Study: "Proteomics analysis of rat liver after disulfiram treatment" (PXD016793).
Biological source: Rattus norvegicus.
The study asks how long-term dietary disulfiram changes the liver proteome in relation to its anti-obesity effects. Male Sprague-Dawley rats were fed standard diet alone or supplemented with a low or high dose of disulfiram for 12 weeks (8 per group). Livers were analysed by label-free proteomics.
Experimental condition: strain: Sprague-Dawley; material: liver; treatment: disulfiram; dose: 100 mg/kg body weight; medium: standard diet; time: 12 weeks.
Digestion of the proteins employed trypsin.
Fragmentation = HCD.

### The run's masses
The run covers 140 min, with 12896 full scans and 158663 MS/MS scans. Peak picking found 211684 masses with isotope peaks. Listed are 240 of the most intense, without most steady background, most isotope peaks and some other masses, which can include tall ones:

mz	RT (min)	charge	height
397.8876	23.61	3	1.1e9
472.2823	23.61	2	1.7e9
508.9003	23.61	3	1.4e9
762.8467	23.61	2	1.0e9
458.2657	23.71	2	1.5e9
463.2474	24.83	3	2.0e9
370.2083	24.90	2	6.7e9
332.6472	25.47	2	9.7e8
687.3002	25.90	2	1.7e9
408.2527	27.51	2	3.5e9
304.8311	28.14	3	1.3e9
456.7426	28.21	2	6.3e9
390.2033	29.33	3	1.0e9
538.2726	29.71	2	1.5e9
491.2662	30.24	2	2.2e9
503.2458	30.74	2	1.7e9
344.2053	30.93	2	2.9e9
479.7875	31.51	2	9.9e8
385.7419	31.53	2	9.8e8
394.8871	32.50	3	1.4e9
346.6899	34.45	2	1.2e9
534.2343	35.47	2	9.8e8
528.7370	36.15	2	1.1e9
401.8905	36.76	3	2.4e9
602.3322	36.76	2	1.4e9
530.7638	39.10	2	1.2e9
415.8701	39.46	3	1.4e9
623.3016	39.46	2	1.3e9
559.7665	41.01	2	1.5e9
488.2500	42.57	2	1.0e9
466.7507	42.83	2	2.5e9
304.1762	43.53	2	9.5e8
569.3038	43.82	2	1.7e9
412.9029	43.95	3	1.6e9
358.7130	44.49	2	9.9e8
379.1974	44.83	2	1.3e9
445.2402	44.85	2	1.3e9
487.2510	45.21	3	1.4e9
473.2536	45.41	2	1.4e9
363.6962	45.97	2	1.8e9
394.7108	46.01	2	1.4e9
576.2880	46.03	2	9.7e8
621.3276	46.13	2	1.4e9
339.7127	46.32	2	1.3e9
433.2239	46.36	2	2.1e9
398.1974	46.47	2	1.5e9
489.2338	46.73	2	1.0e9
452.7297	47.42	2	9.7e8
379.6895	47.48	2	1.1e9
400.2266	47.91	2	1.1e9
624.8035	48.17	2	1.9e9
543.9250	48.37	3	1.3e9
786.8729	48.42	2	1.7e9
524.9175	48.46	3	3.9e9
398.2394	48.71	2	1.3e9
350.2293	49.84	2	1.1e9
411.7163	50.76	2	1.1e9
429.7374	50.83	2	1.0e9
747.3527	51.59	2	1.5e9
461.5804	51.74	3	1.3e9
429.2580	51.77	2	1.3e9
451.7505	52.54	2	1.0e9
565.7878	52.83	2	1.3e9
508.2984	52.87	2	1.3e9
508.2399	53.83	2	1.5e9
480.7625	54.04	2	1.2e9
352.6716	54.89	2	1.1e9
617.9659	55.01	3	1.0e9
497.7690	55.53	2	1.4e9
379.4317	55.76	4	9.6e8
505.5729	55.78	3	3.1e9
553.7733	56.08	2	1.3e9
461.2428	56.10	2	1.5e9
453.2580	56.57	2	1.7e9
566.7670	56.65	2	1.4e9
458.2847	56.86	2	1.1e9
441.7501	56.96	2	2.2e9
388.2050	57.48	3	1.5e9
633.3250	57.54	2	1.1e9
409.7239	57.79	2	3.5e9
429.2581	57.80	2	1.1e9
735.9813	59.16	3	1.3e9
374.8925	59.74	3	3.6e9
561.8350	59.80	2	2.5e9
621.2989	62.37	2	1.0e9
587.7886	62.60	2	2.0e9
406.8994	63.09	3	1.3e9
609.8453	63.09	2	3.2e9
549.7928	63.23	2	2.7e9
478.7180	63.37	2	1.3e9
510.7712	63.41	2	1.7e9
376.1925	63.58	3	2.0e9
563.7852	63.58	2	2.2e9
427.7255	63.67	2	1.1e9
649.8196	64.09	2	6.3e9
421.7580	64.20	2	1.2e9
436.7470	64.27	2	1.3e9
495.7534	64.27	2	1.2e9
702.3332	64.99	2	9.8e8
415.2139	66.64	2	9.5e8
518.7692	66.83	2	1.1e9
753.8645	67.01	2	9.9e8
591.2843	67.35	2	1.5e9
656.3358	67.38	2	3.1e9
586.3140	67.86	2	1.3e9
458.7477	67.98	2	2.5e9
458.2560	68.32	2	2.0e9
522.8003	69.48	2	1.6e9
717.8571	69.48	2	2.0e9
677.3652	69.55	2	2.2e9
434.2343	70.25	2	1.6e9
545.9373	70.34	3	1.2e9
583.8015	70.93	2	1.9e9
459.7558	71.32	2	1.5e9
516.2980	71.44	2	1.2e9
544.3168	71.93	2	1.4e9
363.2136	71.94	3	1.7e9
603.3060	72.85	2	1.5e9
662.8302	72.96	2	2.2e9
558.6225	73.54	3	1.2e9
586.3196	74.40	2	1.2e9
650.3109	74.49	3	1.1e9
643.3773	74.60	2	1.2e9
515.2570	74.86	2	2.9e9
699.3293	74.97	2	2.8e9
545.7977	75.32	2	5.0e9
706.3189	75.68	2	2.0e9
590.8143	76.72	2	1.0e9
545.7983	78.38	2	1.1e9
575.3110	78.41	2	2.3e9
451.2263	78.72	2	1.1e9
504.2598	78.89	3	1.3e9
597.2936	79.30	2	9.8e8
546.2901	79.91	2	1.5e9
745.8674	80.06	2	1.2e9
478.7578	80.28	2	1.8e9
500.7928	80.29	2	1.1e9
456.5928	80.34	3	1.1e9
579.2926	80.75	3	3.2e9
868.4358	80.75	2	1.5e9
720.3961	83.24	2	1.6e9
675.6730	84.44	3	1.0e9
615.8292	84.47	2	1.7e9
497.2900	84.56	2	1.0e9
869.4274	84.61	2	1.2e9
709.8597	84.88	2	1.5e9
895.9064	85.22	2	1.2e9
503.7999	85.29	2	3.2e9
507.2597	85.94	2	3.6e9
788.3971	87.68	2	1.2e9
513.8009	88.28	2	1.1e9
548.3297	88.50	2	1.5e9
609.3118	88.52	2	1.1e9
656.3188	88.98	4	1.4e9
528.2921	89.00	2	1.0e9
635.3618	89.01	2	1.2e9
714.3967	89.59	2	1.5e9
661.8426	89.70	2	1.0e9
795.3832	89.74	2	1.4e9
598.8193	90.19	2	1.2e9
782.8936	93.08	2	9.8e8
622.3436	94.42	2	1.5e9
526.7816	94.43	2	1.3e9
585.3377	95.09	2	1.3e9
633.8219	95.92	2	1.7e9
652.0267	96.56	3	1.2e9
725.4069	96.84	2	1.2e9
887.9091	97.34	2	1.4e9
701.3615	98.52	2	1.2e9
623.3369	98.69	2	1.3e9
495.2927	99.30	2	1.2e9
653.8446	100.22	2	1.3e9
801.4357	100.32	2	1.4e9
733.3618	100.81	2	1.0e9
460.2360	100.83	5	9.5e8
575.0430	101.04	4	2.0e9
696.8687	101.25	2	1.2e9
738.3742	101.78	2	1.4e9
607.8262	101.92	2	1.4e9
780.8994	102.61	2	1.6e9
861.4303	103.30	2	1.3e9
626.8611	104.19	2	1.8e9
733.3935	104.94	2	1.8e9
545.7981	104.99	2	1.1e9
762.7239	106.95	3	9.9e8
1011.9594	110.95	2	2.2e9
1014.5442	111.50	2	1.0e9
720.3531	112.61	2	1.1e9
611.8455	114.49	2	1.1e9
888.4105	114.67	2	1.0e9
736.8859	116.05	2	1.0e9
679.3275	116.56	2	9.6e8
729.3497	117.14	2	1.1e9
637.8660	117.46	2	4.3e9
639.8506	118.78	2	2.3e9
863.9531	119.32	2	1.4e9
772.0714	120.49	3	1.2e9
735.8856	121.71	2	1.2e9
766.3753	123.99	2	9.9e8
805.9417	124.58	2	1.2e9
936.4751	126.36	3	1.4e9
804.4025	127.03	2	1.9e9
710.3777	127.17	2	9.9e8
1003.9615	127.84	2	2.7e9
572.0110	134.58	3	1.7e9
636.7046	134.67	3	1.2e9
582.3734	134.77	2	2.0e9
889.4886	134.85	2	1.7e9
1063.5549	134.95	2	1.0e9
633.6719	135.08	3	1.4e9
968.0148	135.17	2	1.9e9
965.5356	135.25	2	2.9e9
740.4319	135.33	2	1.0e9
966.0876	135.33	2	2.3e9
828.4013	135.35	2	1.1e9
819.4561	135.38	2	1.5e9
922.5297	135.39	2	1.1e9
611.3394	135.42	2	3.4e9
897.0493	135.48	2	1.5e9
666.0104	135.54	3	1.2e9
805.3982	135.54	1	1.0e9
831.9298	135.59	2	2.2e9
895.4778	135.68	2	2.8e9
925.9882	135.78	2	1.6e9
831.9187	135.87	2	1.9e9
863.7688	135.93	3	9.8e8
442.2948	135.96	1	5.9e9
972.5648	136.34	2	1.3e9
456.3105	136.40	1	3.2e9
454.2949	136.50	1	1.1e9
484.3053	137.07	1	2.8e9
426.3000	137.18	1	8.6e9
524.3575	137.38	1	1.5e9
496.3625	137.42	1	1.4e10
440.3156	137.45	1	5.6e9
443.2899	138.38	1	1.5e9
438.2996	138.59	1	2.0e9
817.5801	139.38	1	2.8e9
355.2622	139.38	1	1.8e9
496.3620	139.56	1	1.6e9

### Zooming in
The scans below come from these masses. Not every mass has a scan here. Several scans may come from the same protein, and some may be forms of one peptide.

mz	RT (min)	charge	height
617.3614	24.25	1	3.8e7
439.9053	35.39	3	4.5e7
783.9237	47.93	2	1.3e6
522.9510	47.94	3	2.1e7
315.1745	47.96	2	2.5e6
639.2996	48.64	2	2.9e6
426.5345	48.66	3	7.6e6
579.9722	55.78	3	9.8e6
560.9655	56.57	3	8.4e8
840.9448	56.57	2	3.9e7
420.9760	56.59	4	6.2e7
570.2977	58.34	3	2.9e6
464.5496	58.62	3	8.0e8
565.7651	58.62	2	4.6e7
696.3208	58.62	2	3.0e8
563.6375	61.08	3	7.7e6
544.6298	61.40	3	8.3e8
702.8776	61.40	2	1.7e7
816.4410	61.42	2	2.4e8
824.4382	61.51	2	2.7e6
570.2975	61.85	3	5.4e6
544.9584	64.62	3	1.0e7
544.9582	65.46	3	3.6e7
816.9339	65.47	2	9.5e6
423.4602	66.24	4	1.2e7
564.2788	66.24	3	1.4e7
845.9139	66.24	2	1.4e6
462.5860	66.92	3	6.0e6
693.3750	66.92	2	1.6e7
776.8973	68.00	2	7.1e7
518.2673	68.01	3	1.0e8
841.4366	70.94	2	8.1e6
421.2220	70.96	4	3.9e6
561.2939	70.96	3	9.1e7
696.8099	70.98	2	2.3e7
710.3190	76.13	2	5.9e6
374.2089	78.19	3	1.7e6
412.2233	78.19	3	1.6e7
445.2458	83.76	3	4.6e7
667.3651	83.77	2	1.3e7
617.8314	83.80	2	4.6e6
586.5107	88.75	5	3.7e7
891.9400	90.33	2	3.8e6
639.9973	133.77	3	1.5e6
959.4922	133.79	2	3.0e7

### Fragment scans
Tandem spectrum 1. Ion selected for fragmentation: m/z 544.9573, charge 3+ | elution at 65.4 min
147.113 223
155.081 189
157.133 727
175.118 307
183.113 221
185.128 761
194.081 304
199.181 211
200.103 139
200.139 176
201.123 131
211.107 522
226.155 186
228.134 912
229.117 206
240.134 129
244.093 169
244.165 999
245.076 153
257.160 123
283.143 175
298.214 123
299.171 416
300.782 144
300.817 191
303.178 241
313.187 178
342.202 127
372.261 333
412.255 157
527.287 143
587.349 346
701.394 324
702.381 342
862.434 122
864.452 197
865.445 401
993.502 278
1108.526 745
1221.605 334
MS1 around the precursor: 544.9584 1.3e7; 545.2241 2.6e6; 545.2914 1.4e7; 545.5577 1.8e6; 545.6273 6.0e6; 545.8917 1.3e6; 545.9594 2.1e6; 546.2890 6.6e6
Annotated peaks: 147.113 -> y1, 157.133 -> int. AL-CO, 185.128 -> int. AL, 200.103 -> int. QA, 200.139 -> a2, 201.123 -> int. LD-CO, 211.107 -> b2-NH3, 226.155 -> y2-H2O, 228.134 -> b2, 229.117 -> int. LD, 244.093 -> int. DQ, 244.165 -> y2, 257.160 -> int. QK, 298.214 -> int. ALL, 299.171 -> b3, 313.187 -> int. QAL, 342.202 -> int. LLD, 372.261 -> y3, 412.255 -> b4, 587.349 -> y5, 702.381 -> y6, 865.445 -> y7, 993.502 -> y8, 1108.526 -> y9, 1221.605 -> y10
ID: VQALLDQYN[Deamidated]SQKPK
How sure: moderate
Could also be: VQALLDQ[Deamidated]YNSQKPK [very low]
The fragments leave the site open.
From: Catalase (Cat, P04762)

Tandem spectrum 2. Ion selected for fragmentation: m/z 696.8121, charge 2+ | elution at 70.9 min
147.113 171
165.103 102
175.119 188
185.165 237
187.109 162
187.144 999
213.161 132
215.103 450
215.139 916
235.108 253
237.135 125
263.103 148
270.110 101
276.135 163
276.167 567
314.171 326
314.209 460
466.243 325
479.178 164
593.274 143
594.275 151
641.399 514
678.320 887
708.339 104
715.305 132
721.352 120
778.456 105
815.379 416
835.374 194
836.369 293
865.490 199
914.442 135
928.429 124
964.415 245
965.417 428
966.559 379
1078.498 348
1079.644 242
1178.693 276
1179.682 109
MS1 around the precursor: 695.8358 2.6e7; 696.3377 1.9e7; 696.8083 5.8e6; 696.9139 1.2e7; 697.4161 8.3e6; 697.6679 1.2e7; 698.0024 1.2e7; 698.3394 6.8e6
Annotated peaks: 175.119 -> y1, 235.108 -> a2, 263.103 -> b2, 466.243 -> y4, 479.178 -> b4, 678.320 -> y6, 715.305 -> b6, 815.379 -> y7, 914.442 -> y8
ID: N[Deamidated]FTDVHPDYGAR
How sure: very high
From: Catalase (Cat, P04762)

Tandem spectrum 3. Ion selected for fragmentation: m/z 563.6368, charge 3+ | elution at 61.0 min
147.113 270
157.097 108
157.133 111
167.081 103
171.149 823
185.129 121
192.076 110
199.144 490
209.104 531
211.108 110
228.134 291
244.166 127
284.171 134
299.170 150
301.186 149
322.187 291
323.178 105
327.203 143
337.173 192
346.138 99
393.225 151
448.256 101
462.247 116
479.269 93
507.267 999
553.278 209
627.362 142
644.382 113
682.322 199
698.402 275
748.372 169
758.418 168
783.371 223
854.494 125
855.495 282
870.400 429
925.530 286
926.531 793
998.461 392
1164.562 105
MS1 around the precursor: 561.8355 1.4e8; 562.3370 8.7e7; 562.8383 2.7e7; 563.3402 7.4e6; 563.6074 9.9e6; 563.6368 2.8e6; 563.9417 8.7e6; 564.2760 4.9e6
Annotated peaks: 147.113 -> y1, 211.108 -> b2-NH3, 228.134 -> b2, 244.166 -> y2, 299.170 -> b3, 644.382 -> y5, 758.418 -> y6, 1164.562 -> y9
ID: VQALLDQYNSQK[Carbamidomethyl]PK
How sure: very low
From: Catalase (Cat, P04762), if the peptide is right

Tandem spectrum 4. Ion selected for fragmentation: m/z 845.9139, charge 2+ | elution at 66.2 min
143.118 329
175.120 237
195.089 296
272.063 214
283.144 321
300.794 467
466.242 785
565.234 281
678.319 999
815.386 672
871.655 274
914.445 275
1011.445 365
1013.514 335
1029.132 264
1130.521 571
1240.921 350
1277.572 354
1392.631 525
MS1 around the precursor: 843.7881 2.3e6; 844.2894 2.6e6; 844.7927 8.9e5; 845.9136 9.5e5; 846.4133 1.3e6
Against scan 2, this peptide measures about 298.20 Da heavier. The peaks in common include scan 2's y1, y4, y6, y7 and y8. Shifted by that mass: scan 2's b6 to 1013.514 (b9 here).
Annotated peaks: 143.118 -> a2, 175.120 -> y1, 466.242 -> y4, 678.319 -> y6, 815.386 -> y7, 914.445 -> y8, 1011.445 -> y9-H2O, 1013.514 -> b9, 1130.521 -> y10, 1277.572 -> y11, 1392.631 -> y12
ID: AVKN[Deamidated]FTDVHPDYGAR
How sure: high
From: Catalase (Cat, P04762)

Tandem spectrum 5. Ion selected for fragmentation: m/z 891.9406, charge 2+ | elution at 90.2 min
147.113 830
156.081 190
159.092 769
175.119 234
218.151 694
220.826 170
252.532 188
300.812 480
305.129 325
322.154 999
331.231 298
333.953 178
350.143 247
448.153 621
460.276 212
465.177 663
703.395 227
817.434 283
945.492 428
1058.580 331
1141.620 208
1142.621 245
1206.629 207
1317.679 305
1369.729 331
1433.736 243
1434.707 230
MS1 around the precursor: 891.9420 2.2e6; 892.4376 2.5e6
Annotated peaks: 147.113 -> y1, 159.092 -> Imm-W, 218.151 -> y2, 322.154 -> a2, 331.231 -> y3, 460.276 -> y4, 465.177 -> b3, 703.395 -> y6, 817.434 -> y7, 945.492 -> y8, 1058.580 -> y9, 1141.620 -> y10-CH4SO, 1142.621 -> y10-CH4SO 13C, 1369.729 -> y12-CH4SO, 1433.736 -> y12
ID: WYDLM[Oxidation]IQNKDELAK
How sure: very high
From: Succinate-semialdehyde dehydrogenase, mitochondrial (Aldh5a1, P51650)

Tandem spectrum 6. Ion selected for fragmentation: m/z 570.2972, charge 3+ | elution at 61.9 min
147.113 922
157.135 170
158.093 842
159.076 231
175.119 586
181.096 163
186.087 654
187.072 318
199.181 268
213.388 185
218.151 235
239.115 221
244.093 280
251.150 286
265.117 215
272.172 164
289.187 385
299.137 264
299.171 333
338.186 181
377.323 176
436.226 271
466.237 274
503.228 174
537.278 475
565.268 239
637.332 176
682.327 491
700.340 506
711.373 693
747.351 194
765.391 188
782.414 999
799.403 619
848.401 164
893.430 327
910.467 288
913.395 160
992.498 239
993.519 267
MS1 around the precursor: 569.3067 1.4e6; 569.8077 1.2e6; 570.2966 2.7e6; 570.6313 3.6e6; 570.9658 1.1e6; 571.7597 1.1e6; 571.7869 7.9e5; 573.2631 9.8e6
Annotated peaks: 147.113 -> y1, 158.093 -> a2, 186.087 -> b2, 218.151 -> y2, 239.115 -> int. HT, 244.093 -> int. AGS[Formyl], 251.150 -> int. IH, 265.117 -> int. TY, 289.187 -> y3, 299.171 -> b3, 436.226 -> b4, 537.278 -> b5, 637.332 -> y12²⁺, 682.327 -> b6-H2O, 700.340 -> b6, 711.373 -> y7, 765.391 -> y8-NH3, 782.414 -> y8, 799.403 -> b7, 910.467 -> y9, 992.498 -> y10-NH3
ID: NAIHTYVQAGS[Formyl]HIAAK
How sure: high
From: Catalase (Cat, P04762)

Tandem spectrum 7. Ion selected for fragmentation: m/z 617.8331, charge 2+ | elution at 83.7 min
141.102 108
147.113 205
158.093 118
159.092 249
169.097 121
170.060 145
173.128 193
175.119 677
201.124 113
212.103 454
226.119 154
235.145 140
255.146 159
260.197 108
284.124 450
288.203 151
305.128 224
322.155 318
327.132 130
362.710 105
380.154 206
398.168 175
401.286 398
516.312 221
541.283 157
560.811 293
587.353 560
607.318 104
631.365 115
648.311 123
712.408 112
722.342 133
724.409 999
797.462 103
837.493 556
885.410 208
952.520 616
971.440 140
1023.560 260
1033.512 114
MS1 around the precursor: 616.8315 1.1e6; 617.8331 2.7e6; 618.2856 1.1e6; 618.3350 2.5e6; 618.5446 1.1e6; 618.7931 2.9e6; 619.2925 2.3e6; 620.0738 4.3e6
Annotated peaks: 141.102 -> int. PA-CO, 158.093 -> y1-NH3, 169.097 -> int. PA, 175.119 -> y1, 212.103 -> b3, 226.119 -> int. GPA, 284.124 -> int. PAD, 288.203 -> y2, 362.710 -> y6²⁺, 380.154 -> b5-H2O, 398.168 -> b5, 401.286 -> y3, 516.312 -> y4, 560.811 -> y10²⁺, 587.353 -> y5, 648.311 -> b7, 724.409 -> y6, 837.493 -> y7, 952.520 -> y8, 1023.560 -> y9
ID: GGPADLHADLLR
How sure: very high
From: Succinate-semialdehyde dehydrogenase, mitochondrial (Aldh5a1, P51650)

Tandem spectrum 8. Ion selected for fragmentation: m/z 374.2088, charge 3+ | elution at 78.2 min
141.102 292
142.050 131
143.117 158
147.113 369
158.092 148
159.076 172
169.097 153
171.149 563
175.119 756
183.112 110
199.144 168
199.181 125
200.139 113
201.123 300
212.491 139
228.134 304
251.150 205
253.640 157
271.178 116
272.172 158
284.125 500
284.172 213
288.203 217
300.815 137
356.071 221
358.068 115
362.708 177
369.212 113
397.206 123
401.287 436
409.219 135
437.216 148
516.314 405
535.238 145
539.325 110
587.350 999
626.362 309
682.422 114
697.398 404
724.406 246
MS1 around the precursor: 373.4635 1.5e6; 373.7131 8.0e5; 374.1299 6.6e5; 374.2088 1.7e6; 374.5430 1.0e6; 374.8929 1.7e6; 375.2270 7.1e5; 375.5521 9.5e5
Compared with scan 7, the neutral mass is about 114.05 Da lighter. Recurring here: that scan's y1, y2, y3, y4, y5, y6 and y6²⁺. Shifted by that mass: that scan's b5 to 284.125 (b3 here).
Annotated peaks: 141.102 -> a2, 158.092 -> y1-NH3, 169.097 -> b2, 175.119 -> y1, 251.150 -> int. LH, 271.178 -> y2-NH3, 284.125 -> b3, 288.203 -> y2, 362.708 -> y6²⁺, 369.212 -> a4, 397.206 -> b4, 401.287 -> y3, 437.216 -> int. ADLH, 516.314 -> y4, 587.350 -> y5, 724.406 -> y6
ID: PADLHADLLR
How sure: very high
From: Succinate-semialdehyde dehydrogenase, mitochondrial (Aldh5a1, P51650)

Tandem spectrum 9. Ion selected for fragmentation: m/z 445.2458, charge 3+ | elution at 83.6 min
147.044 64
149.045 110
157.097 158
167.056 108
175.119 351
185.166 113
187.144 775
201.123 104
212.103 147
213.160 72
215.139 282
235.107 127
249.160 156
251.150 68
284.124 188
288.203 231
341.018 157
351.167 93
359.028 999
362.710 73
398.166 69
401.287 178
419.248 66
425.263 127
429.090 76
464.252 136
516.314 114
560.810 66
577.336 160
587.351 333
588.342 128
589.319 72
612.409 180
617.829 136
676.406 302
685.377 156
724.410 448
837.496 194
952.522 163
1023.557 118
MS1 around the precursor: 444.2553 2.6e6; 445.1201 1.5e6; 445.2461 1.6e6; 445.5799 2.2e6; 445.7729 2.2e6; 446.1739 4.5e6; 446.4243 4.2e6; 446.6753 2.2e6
Relative to scan 7, this peptide measures about 99.06 Da heavier. Shared peaks include that scan's y4, y5, y6, y6²⁺, y7, y8, y9 and y10²⁺.
Annotated peaks: 157.097 -> b2, 175.119 -> y1, 212.103 -> int. GGP, 284.124 -> int. PAD, 288.203 -> y2, 362.710 -> y6²⁺, 401.287 -> y3, 419.248 -> y7²⁺, 516.314 -> y4, 560.810 -> y10²⁺, 587.351 -> y5, 589.319 -> y11²⁺, 617.829 -> y12²⁺, 724.410 -> y6, 837.496 -> y7, 952.522 -> y8, 1023.557 -> y9
ID: VGGPADLHADLLR
How sure: very high
From: Succinate-semialdehyde dehydrogenase, mitochondrial (Aldh5a1, P51650)

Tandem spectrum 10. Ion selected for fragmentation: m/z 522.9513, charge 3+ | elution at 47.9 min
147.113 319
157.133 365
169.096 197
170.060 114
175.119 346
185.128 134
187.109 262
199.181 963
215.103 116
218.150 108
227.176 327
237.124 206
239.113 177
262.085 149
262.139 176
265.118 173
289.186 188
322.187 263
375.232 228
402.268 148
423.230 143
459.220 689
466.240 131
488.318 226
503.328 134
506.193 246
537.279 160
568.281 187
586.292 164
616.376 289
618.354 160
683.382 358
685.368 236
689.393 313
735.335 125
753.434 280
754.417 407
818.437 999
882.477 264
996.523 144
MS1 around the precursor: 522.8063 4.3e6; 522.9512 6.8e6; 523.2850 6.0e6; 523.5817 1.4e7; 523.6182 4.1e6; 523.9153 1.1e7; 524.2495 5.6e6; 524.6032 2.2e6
Relative to scan 6, the neutral mass is about 142.04 Da lighter. Shared peaks include that scan's y1, y2 and y3.
Annotated peaks: 147.113 -> y1, 157.133 -> a2, 185.128 -> b2, 218.150 -> y2, 289.186 -> y3, 322.187 -> b3, 402.268 -> y4, 423.230 -> b4, 568.281 -> b5-H2O, 586.292 -> b5, 683.382 -> y7, 685.368 -> b6, 754.417 -> y8, 882.477 -> y9
ID: AIHTYVQAGSHIAAK
How sure: very high
From: Catalase (Cat, P04762)

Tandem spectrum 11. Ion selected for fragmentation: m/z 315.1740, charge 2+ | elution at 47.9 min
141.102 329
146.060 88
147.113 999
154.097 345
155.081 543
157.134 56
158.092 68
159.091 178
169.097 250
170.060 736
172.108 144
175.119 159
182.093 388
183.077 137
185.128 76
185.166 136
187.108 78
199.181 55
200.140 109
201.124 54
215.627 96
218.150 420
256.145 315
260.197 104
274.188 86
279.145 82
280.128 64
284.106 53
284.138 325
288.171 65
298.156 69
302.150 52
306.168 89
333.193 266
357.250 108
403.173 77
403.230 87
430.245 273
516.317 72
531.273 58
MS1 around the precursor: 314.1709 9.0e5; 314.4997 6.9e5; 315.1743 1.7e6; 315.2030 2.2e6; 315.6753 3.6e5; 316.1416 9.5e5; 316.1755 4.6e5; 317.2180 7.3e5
Annotated peaks: none
ID: unknown

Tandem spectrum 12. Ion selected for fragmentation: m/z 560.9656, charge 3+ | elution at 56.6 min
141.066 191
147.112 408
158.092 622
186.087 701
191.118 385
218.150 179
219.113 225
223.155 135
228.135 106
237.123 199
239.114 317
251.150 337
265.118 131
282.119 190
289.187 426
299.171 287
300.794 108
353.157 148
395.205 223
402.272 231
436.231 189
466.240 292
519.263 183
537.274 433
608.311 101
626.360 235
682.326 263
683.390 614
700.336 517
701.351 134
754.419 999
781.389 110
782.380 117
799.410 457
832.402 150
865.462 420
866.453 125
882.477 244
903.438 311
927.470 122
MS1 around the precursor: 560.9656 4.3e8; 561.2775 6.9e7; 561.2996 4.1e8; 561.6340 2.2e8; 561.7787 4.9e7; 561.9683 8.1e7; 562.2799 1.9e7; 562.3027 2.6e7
Compared with scan 6, the neutral mass is about 27.99 Da lighter. Recurring here: that scan's b3, b4, b5, b6, b7, y1, y2 and y3. Moved by the same mass: that scan's y7 to 683.390, y8 to 754.419, y9 to 882.477.
Annotated peaks: 147.112 -> y1, 158.092 -> a2, 186.087 -> b2, 218.150 -> y2, 223.155 -> int. IH-CO, 228.135 -> int. VQ, 237.123 -> int. TY-CO, 239.114 -> int. HT, 251.150 -> int. IH, 265.118 -> int. TY, 282.119 -> int. GSH, 289.187 -> y3, 299.171 -> b3, 353.157 -> int. AGSH, 395.205 -> int. GSHI, 402.272 -> y4, 436.231 -> b4, 519.263 -> b5-H2O, 537.274 -> b5, 626.360 -> y6, 682.326 -> b6-H2O, 683.390 -> y7, 700.336 -> b6, 754.419 -> y8, 781.389 -> b7-H2O, 782.380 -> b7-NH3, 799.410 -> b7, 865.462 -> y9-NH3, 882.477 -> y9, 927.470 -> b8
ID: NAIHTYVQAGSHIAAK
How sure: very high
From: Catalase (Cat, P04762)

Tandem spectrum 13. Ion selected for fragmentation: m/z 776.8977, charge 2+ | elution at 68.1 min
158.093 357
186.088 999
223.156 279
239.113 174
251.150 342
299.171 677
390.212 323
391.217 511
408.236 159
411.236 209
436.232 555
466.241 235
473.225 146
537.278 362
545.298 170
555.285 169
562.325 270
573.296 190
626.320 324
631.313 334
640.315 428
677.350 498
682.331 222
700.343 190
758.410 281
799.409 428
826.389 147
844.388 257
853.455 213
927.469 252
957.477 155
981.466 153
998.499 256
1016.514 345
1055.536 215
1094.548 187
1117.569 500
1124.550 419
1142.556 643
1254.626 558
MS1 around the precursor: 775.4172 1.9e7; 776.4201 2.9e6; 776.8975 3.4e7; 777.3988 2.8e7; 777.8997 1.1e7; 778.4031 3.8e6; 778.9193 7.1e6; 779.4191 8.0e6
Relative to scan 12, the neutral mass is about 128.09 Da lighter. Shared peaks include scan 12's b2, b3, b4, b5, b6, b7 and b8. Shifted by that mass: that scan's y7 to 555.285 (y6 here), y8 to 626.320 (y7 here).
Annotated peaks: 158.093 -> a2, 186.088 -> b2, 223.156 -> int. IH-CO, 239.113 -> int. HT, 251.150 -> int. IH, 299.171 -> b3, 408.236 -> a4, 411.236 -> y4, 436.232 -> b4, 537.278 -> b5, 555.285 -> y6, 626.320 -> y7, 631.313 -> b12-H2O²⁺, 640.315 -> b12²⁺, 682.331 -> b6-H2O, 700.343 -> b6, 799.409 -> b7, 853.455 -> y9, 927.469 -> b8, 981.466 -> b9-NH3, 998.499 -> b9, 1016.514 -> y10, 1055.536 -> b10, 1117.569 -> y11, 1124.550 -> b11-H2O, 1142.556 -> b11, 1254.626 -> y12
ID: NAIHTYVQAGSHIAA
How sure: very high
From: Catalase (Cat, P04762)

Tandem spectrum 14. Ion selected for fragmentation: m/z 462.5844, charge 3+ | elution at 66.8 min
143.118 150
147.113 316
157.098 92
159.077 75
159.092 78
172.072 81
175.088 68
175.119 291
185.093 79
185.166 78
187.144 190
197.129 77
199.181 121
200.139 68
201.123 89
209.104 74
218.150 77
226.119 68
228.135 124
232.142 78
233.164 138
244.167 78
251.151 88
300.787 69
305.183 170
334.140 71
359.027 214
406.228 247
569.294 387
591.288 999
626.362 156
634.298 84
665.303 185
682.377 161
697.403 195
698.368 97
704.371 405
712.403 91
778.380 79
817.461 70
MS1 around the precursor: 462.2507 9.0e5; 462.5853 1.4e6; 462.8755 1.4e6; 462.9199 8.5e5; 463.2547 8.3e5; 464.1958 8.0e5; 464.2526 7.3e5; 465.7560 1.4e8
Annotated peaks: 147.113 -> y1, 159.077 -> int. SA, 200.139 -> y2-H2O, 201.123 -> y2-NH3, 218.150 -> y2, 305.183 -> y3, 406.228 -> y4, 569.294 -> y5, 591.288 -> b5, 682.377 -> y6, 704.371 -> b6, 817.461 -> b7
ID: RVYGDIIYTSAK
How sure: very high
From: Succinate-semialdehyde dehydrogenase, mitochondrial (Aldh5a1, P51650)

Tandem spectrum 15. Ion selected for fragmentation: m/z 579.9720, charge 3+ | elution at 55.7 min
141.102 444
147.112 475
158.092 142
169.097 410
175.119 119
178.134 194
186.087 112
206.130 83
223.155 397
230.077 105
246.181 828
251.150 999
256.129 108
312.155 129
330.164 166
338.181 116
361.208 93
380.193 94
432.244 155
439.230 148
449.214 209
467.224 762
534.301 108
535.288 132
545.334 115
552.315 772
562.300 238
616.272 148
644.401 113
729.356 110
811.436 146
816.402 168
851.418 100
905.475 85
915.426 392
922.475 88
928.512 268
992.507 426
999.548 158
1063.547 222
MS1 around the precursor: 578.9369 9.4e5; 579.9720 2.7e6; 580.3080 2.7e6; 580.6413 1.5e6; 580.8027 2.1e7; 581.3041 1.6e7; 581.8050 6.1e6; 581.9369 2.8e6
Annotated peaks: 147.112 -> y1, 158.092 -> a2, 186.087 -> b2, 811.436 -> y8, 922.475 -> y9-NH3
ID: NAIHTYVQAGSH[Carbamidomethyl]IAAK
How sure: very low
From: Catalase (Cat, P04762), if the peptide is right

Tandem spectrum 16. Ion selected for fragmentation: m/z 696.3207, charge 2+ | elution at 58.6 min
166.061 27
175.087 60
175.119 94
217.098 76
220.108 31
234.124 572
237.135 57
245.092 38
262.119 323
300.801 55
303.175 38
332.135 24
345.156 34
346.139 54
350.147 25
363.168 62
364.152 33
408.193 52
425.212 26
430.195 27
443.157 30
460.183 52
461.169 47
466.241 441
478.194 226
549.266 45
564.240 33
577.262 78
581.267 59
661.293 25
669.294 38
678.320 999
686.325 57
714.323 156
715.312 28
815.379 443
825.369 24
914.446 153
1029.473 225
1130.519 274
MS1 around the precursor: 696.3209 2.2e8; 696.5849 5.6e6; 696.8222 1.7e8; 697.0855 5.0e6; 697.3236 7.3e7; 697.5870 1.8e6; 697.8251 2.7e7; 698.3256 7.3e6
Relative to scan 2, this peptide measures about 0.98 Da lighter. Recurring here: that scan's y1, y4, y6, y7 and y8. Shifted by that mass: scan 2's b2 to 262.119, b4 to 478.194, b6 to 714.323.
Annotated peaks: 175.119 -> y1, 234.124 -> a2, 237.135 -> int. VH, 245.092 -> b2-NH3, 262.119 -> b2, 303.175 -> y3, 345.156 -> b3-H2O, 346.139 -> b3-NH3, 350.147 -> int. HPD, 363.168 -> b3, 364.152 -> int. FTD, 408.193 -> y7²⁺, 460.183 -> b4-H2O, 461.169 -> b4-NH3, 466.241 -> y4, 478.194 -> b4, 549.266 -> a5, 564.240 -> y5-NH3, 577.262 -> b5, 581.267 -> y5, 661.293 -> y6-NH3, 678.320 -> y6, 686.325 -> a6, 714.323 -> b6, 815.379 -> y7, 914.446 -> y8, 1029.473 -> y9, 1130.519 -> y10
ID: NFTDVHPDYGAR
How sure: very high
From: Catalase (Cat, P04762)

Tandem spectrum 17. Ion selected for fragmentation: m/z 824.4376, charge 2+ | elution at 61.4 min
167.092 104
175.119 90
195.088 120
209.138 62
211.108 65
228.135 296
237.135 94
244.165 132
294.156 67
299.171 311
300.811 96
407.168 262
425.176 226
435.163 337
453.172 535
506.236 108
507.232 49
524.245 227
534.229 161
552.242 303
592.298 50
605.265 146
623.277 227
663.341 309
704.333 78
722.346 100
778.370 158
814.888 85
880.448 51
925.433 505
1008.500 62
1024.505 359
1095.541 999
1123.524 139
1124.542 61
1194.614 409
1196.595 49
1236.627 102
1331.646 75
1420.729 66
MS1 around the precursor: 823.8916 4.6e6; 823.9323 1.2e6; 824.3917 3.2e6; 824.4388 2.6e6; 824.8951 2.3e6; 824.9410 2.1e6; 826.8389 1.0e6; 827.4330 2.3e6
Annotated peaks: none
ID: no reliable match

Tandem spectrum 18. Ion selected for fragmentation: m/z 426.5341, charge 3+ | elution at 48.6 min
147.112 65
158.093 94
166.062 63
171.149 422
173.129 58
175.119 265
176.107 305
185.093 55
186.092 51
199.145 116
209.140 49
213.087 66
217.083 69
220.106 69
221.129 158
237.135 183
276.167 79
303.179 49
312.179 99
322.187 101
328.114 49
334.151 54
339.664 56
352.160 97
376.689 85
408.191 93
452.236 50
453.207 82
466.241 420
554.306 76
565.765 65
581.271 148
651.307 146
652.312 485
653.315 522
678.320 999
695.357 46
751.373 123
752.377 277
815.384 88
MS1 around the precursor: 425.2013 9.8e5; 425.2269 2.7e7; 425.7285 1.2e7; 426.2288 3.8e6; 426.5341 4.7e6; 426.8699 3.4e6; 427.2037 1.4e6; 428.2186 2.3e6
Relative to scan 16, the neutral mass is about 114.05 Da lighter. Recurring here: that scan's y1, y3, y4, y5, y6, y7 and y7²⁺.
Annotated peaks: 158.093 -> y1-NH3, 175.119 -> y1, 221.129 -> a2, 303.179 -> y3, 339.664 -> y6²⁺, 352.160 -> int. DVH, 408.191 -> y7²⁺, 453.207 -> int. TDVH, 466.241 -> y4, 565.765 -> y10²⁺, 581.271 -> y5, 678.320 -> y6, 815.384 -> y7
ID: FTDVHPDYGAR
How sure: very high
From: Catalase (Cat, P04762)

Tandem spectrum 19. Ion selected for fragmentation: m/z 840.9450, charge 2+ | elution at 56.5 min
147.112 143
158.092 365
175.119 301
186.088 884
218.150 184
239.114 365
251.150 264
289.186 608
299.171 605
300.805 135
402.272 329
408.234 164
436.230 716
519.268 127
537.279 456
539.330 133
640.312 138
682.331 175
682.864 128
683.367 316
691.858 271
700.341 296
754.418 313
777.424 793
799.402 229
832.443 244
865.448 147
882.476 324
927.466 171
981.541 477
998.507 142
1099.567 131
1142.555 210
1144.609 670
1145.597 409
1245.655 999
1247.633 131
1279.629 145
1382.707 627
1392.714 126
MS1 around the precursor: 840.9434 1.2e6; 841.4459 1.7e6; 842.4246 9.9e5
Same neutral mass as scan 12, in a different charge state and at about the same time. The peaks in common include scan 12's b7, b8, y1, y2, y3, y4, y8 and y9.
Annotated peaks: 147.112 -> y1, 158.092 -> a2, 186.088 -> b2, 218.150 -> y2, 239.114 -> int. HT, 251.150 -> int. IH, 289.186 -> y3, 299.171 -> b3, 402.272 -> y4, 408.234 -> a4, 436.230 -> b4, 519.268 -> b5-H2O, 537.279 -> b5, 539.330 -> y5, 640.312 -> b12²⁺, 682.331 -> b6-H2O, 682.864 -> y13-H2O²⁺, 691.858 -> y13²⁺, 700.341 -> b6, 754.418 -> y8, 799.402 -> b7, 832.443 -> parent-NH3²⁺, 865.448 -> y9-NH3, 882.476 -> y9, 927.466 -> b8, 981.541 -> y10, 998.507 -> b9, 1142.555 -> b11, 1144.609 -> y11, 1245.655 -> y12, 1279.629 -> b12, 1382.707 -> y13, 1392.714 -> b13
ID: NAIHTYVQAGSHIAAK
How sure: very high
From: Catalase (Cat, P04762)

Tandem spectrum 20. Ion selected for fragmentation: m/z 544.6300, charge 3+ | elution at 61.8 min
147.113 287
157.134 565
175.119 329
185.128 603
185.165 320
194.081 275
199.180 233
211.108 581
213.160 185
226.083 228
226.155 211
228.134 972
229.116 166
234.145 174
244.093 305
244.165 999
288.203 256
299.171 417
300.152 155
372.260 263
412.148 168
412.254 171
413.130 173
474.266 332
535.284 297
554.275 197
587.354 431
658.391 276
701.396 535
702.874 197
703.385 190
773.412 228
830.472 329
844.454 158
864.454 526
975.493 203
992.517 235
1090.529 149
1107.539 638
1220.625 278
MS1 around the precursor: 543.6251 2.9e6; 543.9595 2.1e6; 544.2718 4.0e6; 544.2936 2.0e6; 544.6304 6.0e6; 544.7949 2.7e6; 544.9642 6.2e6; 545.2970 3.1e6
Annotated peaks: 147.113 -> y1, 157.134 -> int. AL-CO, 185.128 -> int. AL, 211.108 -> b2-NH3, 226.155 -> y2-H2O, 228.134 -> b2, 244.093 -> int. DQ, 244.165 -> y2, 299.171 -> b3, 372.260 -> y3, 412.254 -> b4, 554.275 -> y9²⁺, 587.354 -> y5, 701.396 -> y6, 702.874 -> y12²⁺, 864.454 -> y7, 975.493 -> y8-NH3, 992.517 -> y8, 1107.539 -> y9, 1220.625 -> y10
ID: VQALLDQYNSQKPK
How sure: very high
From: Catalase (Cat, P04762)

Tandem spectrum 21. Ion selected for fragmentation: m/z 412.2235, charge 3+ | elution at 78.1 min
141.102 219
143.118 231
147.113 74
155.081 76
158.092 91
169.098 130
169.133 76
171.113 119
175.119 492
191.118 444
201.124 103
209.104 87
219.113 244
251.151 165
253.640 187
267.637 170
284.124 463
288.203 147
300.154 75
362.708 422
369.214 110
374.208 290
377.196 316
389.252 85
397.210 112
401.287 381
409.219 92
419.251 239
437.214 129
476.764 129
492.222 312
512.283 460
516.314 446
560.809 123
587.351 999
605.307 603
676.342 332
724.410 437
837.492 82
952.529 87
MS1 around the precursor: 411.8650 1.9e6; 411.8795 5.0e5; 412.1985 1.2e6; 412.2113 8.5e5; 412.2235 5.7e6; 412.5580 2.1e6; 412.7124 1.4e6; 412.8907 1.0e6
The same neutral mass as scan 7, in a different charge state, but 6 min earlier. Shared peaks include scan 7's y3, y4, y5, y6, y6²⁺, y7, y8 and y10²⁺.
Annotated peaks: 141.102 -> int. PA-CO, 155.081 -> int. GP, 158.092 -> y1-NH3, 169.098 -> int. PA, 175.119 -> y1, 209.104 -> int. HA, 251.151 -> int. LH, 284.124 -> int. PAD, 288.203 -> y2, 300.154 -> int. ADL, 362.708 -> y6²⁺, 374.208 -> y10³⁺, 397.210 -> int. PADL, 401.287 -> y3, 419.251 -> y7²⁺, 437.214 -> int. ADLH, 476.764 -> y8²⁺, 512.283 -> y9²⁺, 516.314 -> y4, 560.809 -> y10²⁺, 587.351 -> y5, 605.307 -> int. PADLHA, 724.410 -> y6, 837.492 -> y7, 952.529 -> y8
ID: GGPADLHADLLR
How sure: very high
From: Succinate-semialdehyde dehydrogenase, mitochondrial (Aldh5a1, P51650)

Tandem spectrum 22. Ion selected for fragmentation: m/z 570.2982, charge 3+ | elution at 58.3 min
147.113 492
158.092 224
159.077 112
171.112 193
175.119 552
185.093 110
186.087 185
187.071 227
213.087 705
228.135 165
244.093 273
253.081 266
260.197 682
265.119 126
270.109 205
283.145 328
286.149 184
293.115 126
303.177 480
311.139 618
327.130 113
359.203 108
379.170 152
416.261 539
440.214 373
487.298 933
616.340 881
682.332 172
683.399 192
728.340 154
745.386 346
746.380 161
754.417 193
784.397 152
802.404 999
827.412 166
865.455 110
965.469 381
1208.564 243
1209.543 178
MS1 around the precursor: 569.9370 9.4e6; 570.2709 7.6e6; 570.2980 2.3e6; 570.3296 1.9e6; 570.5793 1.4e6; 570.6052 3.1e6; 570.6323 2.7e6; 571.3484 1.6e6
Annotated peaks: 147.113 -> y1, 158.092 -> a2, 186.087 -> b2, 283.145 -> b5²⁺, 683.399 -> y7, 728.340 -> b6, 746.380 -> b14²⁺, 754.417 -> y8, 827.412 -> b7, 865.455 -> y9-NH3
ID: NAIHT[Formyl]YVQAGSHIAAK
How sure: very low
From: Catalase (Cat, P04762), if the peptide is right

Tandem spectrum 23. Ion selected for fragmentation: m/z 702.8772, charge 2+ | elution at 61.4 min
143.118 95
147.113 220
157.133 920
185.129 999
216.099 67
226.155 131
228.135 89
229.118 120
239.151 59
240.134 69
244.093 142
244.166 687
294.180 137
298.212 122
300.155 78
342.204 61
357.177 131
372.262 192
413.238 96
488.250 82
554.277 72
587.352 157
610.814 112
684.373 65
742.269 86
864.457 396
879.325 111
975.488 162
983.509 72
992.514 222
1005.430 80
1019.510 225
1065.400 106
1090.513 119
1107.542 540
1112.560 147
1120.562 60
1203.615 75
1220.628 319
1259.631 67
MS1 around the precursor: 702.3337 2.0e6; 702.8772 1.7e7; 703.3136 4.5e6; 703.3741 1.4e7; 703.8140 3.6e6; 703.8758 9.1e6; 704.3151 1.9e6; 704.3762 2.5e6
Against scan 20, the neutral mass is about 227.13 Da lighter. The two peak together, so the shorter may have broken off the longer in the ion source. Recurring here: that scan's y2, y3, y5, y7, y8, y9, y9²⁺ and y10. Moved by the same mass: that scan's b4 to 185.129 (b2 here).
Annotated peaks: 147.113 -> y1, 157.133 -> a2, 185.129 -> b2, 216.099 -> int. SQ, 226.155 -> y2-H2O, 229.118 -> int. LD, 244.093 -> int. DQ, 244.166 -> y2, 298.212 -> b3, 342.204 -> int. LLD, 357.177 -> int. LDQ, 372.262 -> y3, 413.238 -> b4, 488.250 -> y8-NH3²⁺, 554.277 -> y9²⁺, 587.352 -> y5, 610.814 -> y10²⁺, 684.373 -> y6-NH3, 864.457 -> y7, 975.488 -> y8-NH3, 992.514 -> y8, 1090.513 -> y9-NH3, 1107.542 -> y9, 1220.628 -> y10
ID: ALLDQYNSQKPK
How sure: very high
From: Catalase (Cat, P04762)

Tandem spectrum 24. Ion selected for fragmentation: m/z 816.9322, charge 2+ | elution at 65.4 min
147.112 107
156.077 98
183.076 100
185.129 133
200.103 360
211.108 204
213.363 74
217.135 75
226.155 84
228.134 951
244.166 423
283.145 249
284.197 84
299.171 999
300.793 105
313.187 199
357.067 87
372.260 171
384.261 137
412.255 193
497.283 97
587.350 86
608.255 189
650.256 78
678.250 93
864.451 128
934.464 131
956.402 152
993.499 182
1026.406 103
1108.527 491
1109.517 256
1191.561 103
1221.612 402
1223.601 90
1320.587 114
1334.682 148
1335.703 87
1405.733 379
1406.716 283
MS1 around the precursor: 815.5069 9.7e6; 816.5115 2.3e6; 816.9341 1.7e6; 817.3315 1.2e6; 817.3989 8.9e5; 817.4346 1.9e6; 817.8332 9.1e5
Against scan 20, the neutral mass is about 0.98 Da heavier. The peaks in common include scan 20's b2, b3, b4, y1, y2, y3, y5 and y7. Moved by the same mass: scan 20's y8 to 993.499, y9 to 1108.527, y10 to 1221.612.
Annotated peaks: 147.112 -> y1, 185.129 -> int. AL, 200.103 -> int. QA, 211.108 -> b2-NH3, 226.155 -> y2-H2O, 228.134 -> b2, 244.166 -> y2, 299.171 -> b3, 313.187 -> int. QAL, 372.260 -> y3, 384.261 -> a4, 412.255 -> b4, 587.350 -> y5, 864.451 -> y7, 993.499 -> y8, 1108.527 -> y9, 1221.612 -> y10, 1334.682 -> y11, 1405.733 -> y12
ID: VQALLDQ[Deamidated]YNSQKPK
How sure: high
From: Catalase (Cat, P04762)

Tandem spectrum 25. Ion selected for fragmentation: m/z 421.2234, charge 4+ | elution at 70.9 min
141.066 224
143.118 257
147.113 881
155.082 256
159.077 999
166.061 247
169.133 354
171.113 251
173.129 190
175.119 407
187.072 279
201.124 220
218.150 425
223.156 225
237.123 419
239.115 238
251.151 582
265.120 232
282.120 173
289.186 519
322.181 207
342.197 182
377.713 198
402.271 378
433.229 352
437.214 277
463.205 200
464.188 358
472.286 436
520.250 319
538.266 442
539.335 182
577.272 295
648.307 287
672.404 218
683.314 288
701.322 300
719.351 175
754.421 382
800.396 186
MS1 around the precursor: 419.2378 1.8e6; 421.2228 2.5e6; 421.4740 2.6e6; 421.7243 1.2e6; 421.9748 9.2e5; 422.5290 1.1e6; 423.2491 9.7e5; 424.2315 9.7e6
Compared with scan 19, the neutral mass is about 0.99 Da heavier. Shared peaks include scan 19's y1, y2, y3, y4, y5 and y8. Shifted by that mass: that scan's b2 to 187.072, b4 to 437.214, b5 to 538.266, b6 to 701.322, b7 to 800.396.
Annotated peaks: 147.113 -> y1, 159.077 -> a2, 187.072 -> b2, 201.124 -> y2-NH3, 218.150 -> y2, 223.156 -> int. IH-CO, 237.123 -> int. TY-CO, 239.115 -> int. HT, 251.151 -> int. IH, 265.120 -> int. TY, 282.120 -> int. GSH, 289.186 -> y3, 342.197 -> y7²⁺, 377.713 -> y8²⁺, 402.271 -> y4, 433.229 -> y9-NH3²⁺, 437.214 -> b4, 520.250 -> b5-H2O, 538.266 -> b5, 539.335 -> y5, 683.314 -> b6-H2O, 701.322 -> b6, 754.421 -> y8, 800.396 -> b7
ID: N[Deamidated]AIHTYVQAGSHIAAK
How sure: very high
From: Catalase (Cat, P04762)

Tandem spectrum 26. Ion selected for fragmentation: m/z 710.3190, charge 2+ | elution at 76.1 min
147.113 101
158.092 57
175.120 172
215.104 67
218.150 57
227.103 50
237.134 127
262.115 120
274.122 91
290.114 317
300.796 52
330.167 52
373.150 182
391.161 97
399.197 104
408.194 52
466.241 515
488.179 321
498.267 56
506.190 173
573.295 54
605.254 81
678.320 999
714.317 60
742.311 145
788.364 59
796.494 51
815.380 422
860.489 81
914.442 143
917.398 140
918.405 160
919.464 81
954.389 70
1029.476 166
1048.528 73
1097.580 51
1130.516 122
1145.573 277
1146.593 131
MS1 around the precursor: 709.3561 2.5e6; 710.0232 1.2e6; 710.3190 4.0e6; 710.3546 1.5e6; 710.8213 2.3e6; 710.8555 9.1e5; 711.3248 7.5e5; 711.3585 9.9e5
Relative to scan 16, the neutral mass is about 28.00 Da heavier. The peaks in common include that scan's y1, y4, y6, y7, y7²⁺, y8, y9 and y10. Shifted by that mass: scan 16's b2 to 290.114, b3 to 391.161, b4 to 506.190, b5 to 605.254, b6 to 742.311.
Annotated peaks: 158.092 -> y1-NH3, 175.120 -> y1, 215.104 -> int. DV, 237.134 -> int. VH, 262.115 -> a2, 290.114 -> b2, 373.150 -> b3-H2O, 391.161 -> b3, 408.194 -> y7²⁺, 466.241 -> y4, 488.179 -> b4-H2O, 506.190 -> b4, 605.254 -> b5, 678.320 -> y6, 714.317 -> a6, 742.311 -> b6, 815.380 -> y7, 914.442 -> y8, 954.389 -> b8, 1029.476 -> y9, 1130.516 -> y10
ID: [Formyl]-NFTDVHPDYGAR
How sure: high
From: Catalase (Cat, P04762)

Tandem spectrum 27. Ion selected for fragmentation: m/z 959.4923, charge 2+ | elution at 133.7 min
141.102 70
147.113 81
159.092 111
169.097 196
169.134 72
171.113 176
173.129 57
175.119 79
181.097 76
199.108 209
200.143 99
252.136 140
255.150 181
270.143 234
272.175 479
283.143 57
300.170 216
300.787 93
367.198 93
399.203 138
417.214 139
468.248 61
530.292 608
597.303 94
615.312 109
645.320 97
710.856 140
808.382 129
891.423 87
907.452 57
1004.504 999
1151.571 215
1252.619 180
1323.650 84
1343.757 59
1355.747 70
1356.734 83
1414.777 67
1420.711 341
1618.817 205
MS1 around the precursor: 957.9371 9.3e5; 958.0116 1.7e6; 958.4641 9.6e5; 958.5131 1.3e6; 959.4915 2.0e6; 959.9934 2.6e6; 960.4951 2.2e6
Annotated peaks: 141.102 -> int. PA-CO, 147.113 -> y1, 159.092 -> Imm-W, 169.097 -> int. PA, 171.113 -> int. PT-CO, 181.097 -> int. PT-H2O, 199.108 -> int. PT, 252.136 -> int. TPA-H2O, 270.143 -> int. TPA, 272.175 -> a2, 300.170 -> b2, 367.198 -> int. PTPA, 417.214 -> int. PATF, 468.248 -> int. PTPAT, 530.292 -> y6, 615.312 -> int. PTPATF, 645.320 -> y7, 710.856 -> y14²⁺, 808.382 -> y8, 907.452 -> y9, 1004.504 -> y10, 1151.571 -> y11, 1252.619 -> y12, 1323.650 -> y13, 1420.711 -> y14, 1618.817 -> y16
ID: WLPTPATFPVYDPASGAK
How sure: very high
From: Succinate-semialdehyde dehydrogenase, mitochondrial (Aldh5a1, P51650)

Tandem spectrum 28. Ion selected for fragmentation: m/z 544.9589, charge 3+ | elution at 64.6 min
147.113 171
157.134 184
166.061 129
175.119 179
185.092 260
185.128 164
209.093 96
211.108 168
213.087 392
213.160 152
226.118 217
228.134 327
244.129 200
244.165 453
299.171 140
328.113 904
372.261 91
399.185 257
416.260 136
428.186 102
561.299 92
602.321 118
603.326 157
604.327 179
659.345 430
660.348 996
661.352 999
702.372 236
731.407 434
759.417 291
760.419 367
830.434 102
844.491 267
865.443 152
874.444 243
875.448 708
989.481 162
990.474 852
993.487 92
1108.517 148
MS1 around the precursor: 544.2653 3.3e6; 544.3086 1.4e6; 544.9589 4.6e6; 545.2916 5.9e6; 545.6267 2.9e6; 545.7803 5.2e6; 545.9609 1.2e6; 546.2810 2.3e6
Same neutral mass as scan 24, in a different charge state. A modification may sit on another residue here, which would move the fragments between the two sites. Recurring here: scan 24's b2, b3, y1, y2, y3, y8 and y9.
Annotated peaks: 147.113 -> y1, 211.108 -> b2-NH3, 228.134 -> b2, 244.165 -> y2, 299.171 -> b3, 372.261 -> y3, 659.345 -> y11-NH3²⁺, 702.372 -> y6, 865.443 -> y7, 993.487 -> y8, 1108.517 -> y9
ID: VQALLDQYN[Deamidated]SQKPK
How sure: moderate
Could also be: VQALLDQYNSQ[Deamidated]KPK [very low]
The fragments leave the site open.
From: Catalase (Cat, P04762)

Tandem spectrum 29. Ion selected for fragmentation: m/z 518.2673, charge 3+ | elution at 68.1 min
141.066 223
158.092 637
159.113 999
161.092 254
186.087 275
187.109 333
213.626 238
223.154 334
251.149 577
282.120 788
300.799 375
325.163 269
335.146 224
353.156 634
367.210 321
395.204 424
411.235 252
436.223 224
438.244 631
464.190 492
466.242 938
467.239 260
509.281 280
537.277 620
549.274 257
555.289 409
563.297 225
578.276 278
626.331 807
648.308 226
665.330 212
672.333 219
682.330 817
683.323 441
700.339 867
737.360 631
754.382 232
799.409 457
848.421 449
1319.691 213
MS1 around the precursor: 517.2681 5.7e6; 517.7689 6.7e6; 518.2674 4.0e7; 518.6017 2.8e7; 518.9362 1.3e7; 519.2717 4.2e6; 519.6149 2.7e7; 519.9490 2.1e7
The same neutral mass as scan 13, at another charge and at about the same time. The peaks in common include scan 13's b2, b5, b6, b7, y4, y6 and y7.
Annotated peaks: 158.092 -> a2, 161.092 -> y2, 186.087 -> b2, 282.120 -> int. GSH, 353.156 -> int. AGSH, 395.204 -> int. GSHI, 411.235 -> y4, 509.281 -> a5, 537.277 -> b5, 555.289 -> y6, 626.331 -> y7, 682.330 -> b6-H2O, 700.339 -> b6, 737.360 -> y8-NH3, 754.382 -> y8, 799.409 -> b7
ID: NAIHTYVQAGSHIAA
How sure: very high
From: Catalase (Cat, P04762)

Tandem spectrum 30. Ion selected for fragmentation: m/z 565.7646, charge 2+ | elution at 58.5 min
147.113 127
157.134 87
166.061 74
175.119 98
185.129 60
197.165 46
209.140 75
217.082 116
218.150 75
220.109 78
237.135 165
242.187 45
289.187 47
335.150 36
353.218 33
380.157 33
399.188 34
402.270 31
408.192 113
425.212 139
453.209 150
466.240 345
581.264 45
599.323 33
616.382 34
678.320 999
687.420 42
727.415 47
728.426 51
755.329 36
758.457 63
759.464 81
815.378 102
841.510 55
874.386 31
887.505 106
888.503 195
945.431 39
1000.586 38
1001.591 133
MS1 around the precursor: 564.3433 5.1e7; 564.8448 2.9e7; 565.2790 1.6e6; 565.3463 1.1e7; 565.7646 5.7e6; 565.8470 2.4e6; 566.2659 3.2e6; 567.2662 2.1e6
Compared with scan 18, this peptide measures about 147.07 Da lighter. Shared peaks include that scan's y1, y4, y5, y6, y7 and y7²⁺.
Annotated peaks: 175.119 -> y1, 209.140 -> int. VH-CO, 217.082 -> b2, 237.135 -> int. VH, 399.188 -> y7-H2O²⁺, 408.192 -> y7²⁺, 425.212 -> a4, 453.209 -> b4, 466.240 -> y4, 581.264 -> y5, 678.320 -> y6, 815.378 -> y7
ID: TDVHPDYGAR
How sure: very high
From: Catalase (Cat, P04762)

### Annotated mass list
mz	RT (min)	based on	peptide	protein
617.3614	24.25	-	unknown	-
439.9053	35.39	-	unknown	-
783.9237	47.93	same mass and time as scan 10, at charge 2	AIHTYVQAGSHIAAK	Cat
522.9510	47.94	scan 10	AIHTYVQAGSHIAAK	Cat
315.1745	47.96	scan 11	unknown	-
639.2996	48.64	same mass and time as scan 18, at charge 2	FTDVHPDYGAR	Cat
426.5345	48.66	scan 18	FTDVHPDYGAR	Cat
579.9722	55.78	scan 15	NAIHTYVQAGSH[Carbamidomethyl]IAAK (only a guess)	Cat, if the peptide is right
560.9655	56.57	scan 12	NAIHTYVQAGSHIAAK	Cat
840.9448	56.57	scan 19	NAIHTYVQAGSHIAAK	Cat
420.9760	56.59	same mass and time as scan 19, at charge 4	NAIHTYVQAGSHIAAK	Cat
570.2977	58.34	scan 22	NAIHT[Formyl]YVQAGSHIAAK (only a guess)	Cat, if the peptide is right
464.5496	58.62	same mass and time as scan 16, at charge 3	NFTDVHPDYGAR	Cat
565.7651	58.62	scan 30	TDVHPDYGAR	Cat
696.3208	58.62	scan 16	NFTDVHPDYGAR	Cat
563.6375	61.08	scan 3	VQALLDQYNSQK[Carbamidomethyl]PK (only a guess)	Cat, if the peptide is right
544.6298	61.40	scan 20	VQALLDQYNSQKPK	Cat
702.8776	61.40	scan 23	ALLDQYNSQKPK	Cat
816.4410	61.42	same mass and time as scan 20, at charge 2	VQALLDQYNSQKPK	Cat
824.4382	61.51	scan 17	unknown	-
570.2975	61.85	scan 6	NAIHTYVQAGS[Formyl]HIAAK	Cat
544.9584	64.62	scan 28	VQALLDQYN[Deamidated]SQKPK (site uncertain)	Cat
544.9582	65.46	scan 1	VQALLDQYN[Deamidated]SQKPK (site uncertain)	Cat
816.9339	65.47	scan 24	VQALLDQ[Deamidated]YNSQKPK	Cat
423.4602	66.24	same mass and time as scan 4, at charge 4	AVKN[Deamidated]FTDVHPDYGAR	Cat
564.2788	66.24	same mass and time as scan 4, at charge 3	AVKN[Deamidated]FTDVHPDYGAR	Cat
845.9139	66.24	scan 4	AVKN[Deamidated]FTDVHPDYGAR	Cat
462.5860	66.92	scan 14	RVYGDIIYTSAK	Aldh5a1
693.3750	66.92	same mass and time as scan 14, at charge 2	RVYGDIIYTSAK	Aldh5a1
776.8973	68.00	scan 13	NAIHTYVQAGSHIAA	Cat
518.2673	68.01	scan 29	NAIHTYVQAGSHIAA	Cat
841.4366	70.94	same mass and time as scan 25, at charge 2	N[Deamidated]AIHTYVQAGSHIAAK	Cat
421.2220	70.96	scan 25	N[Deamidated]AIHTYVQAGSHIAAK	Cat
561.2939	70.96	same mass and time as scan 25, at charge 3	N[Deamidated]AIHTYVQAGSHIAAK	Cat
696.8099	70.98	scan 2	N[Deamidated]FTDVHPDYGAR	Cat
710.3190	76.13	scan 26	[Formyl]-NFTDVHPDYGAR	Cat
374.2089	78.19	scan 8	PADLHADLLR	Aldh5a1
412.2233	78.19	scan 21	GGPADLHADLLR	Aldh5a1
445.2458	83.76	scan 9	VGGPADLHADLLR	Aldh5a1
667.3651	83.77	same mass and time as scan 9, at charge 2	VGGPADLHADLLR	Aldh5a1
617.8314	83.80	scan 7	GGPADLHADLLR	Aldh5a1
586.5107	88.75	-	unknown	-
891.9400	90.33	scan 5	WYDLM[Oxidation]IQNKDELAK	Aldh5a1
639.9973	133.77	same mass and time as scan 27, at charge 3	WLPTPATFPVYDPASGAK	Aldh5a1
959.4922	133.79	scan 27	WLPTPATFPVYDPASGAK	Aldh5a1

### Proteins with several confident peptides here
- Scans 1, 2, 4, 6, 10, 12, 13, 16, 18, 19, 20, 23, 24, 25, 26, 28, 29 and 30: 9 peptides of Catalase (Cat, P04762). These scans cover residues 478-522 of its 527 residues. Scans 3, 15 and 22 may belong here too.
- Scans 5, 7, 8, 9, 14, 21 and 27: 6 peptides of Succinate-semialdehyde dehydrogenase, mitochondrial (Aldh5a1, P51650). These scans cover residues 36-48, 57-74, 115-128 and 161-172 of its 523 residues.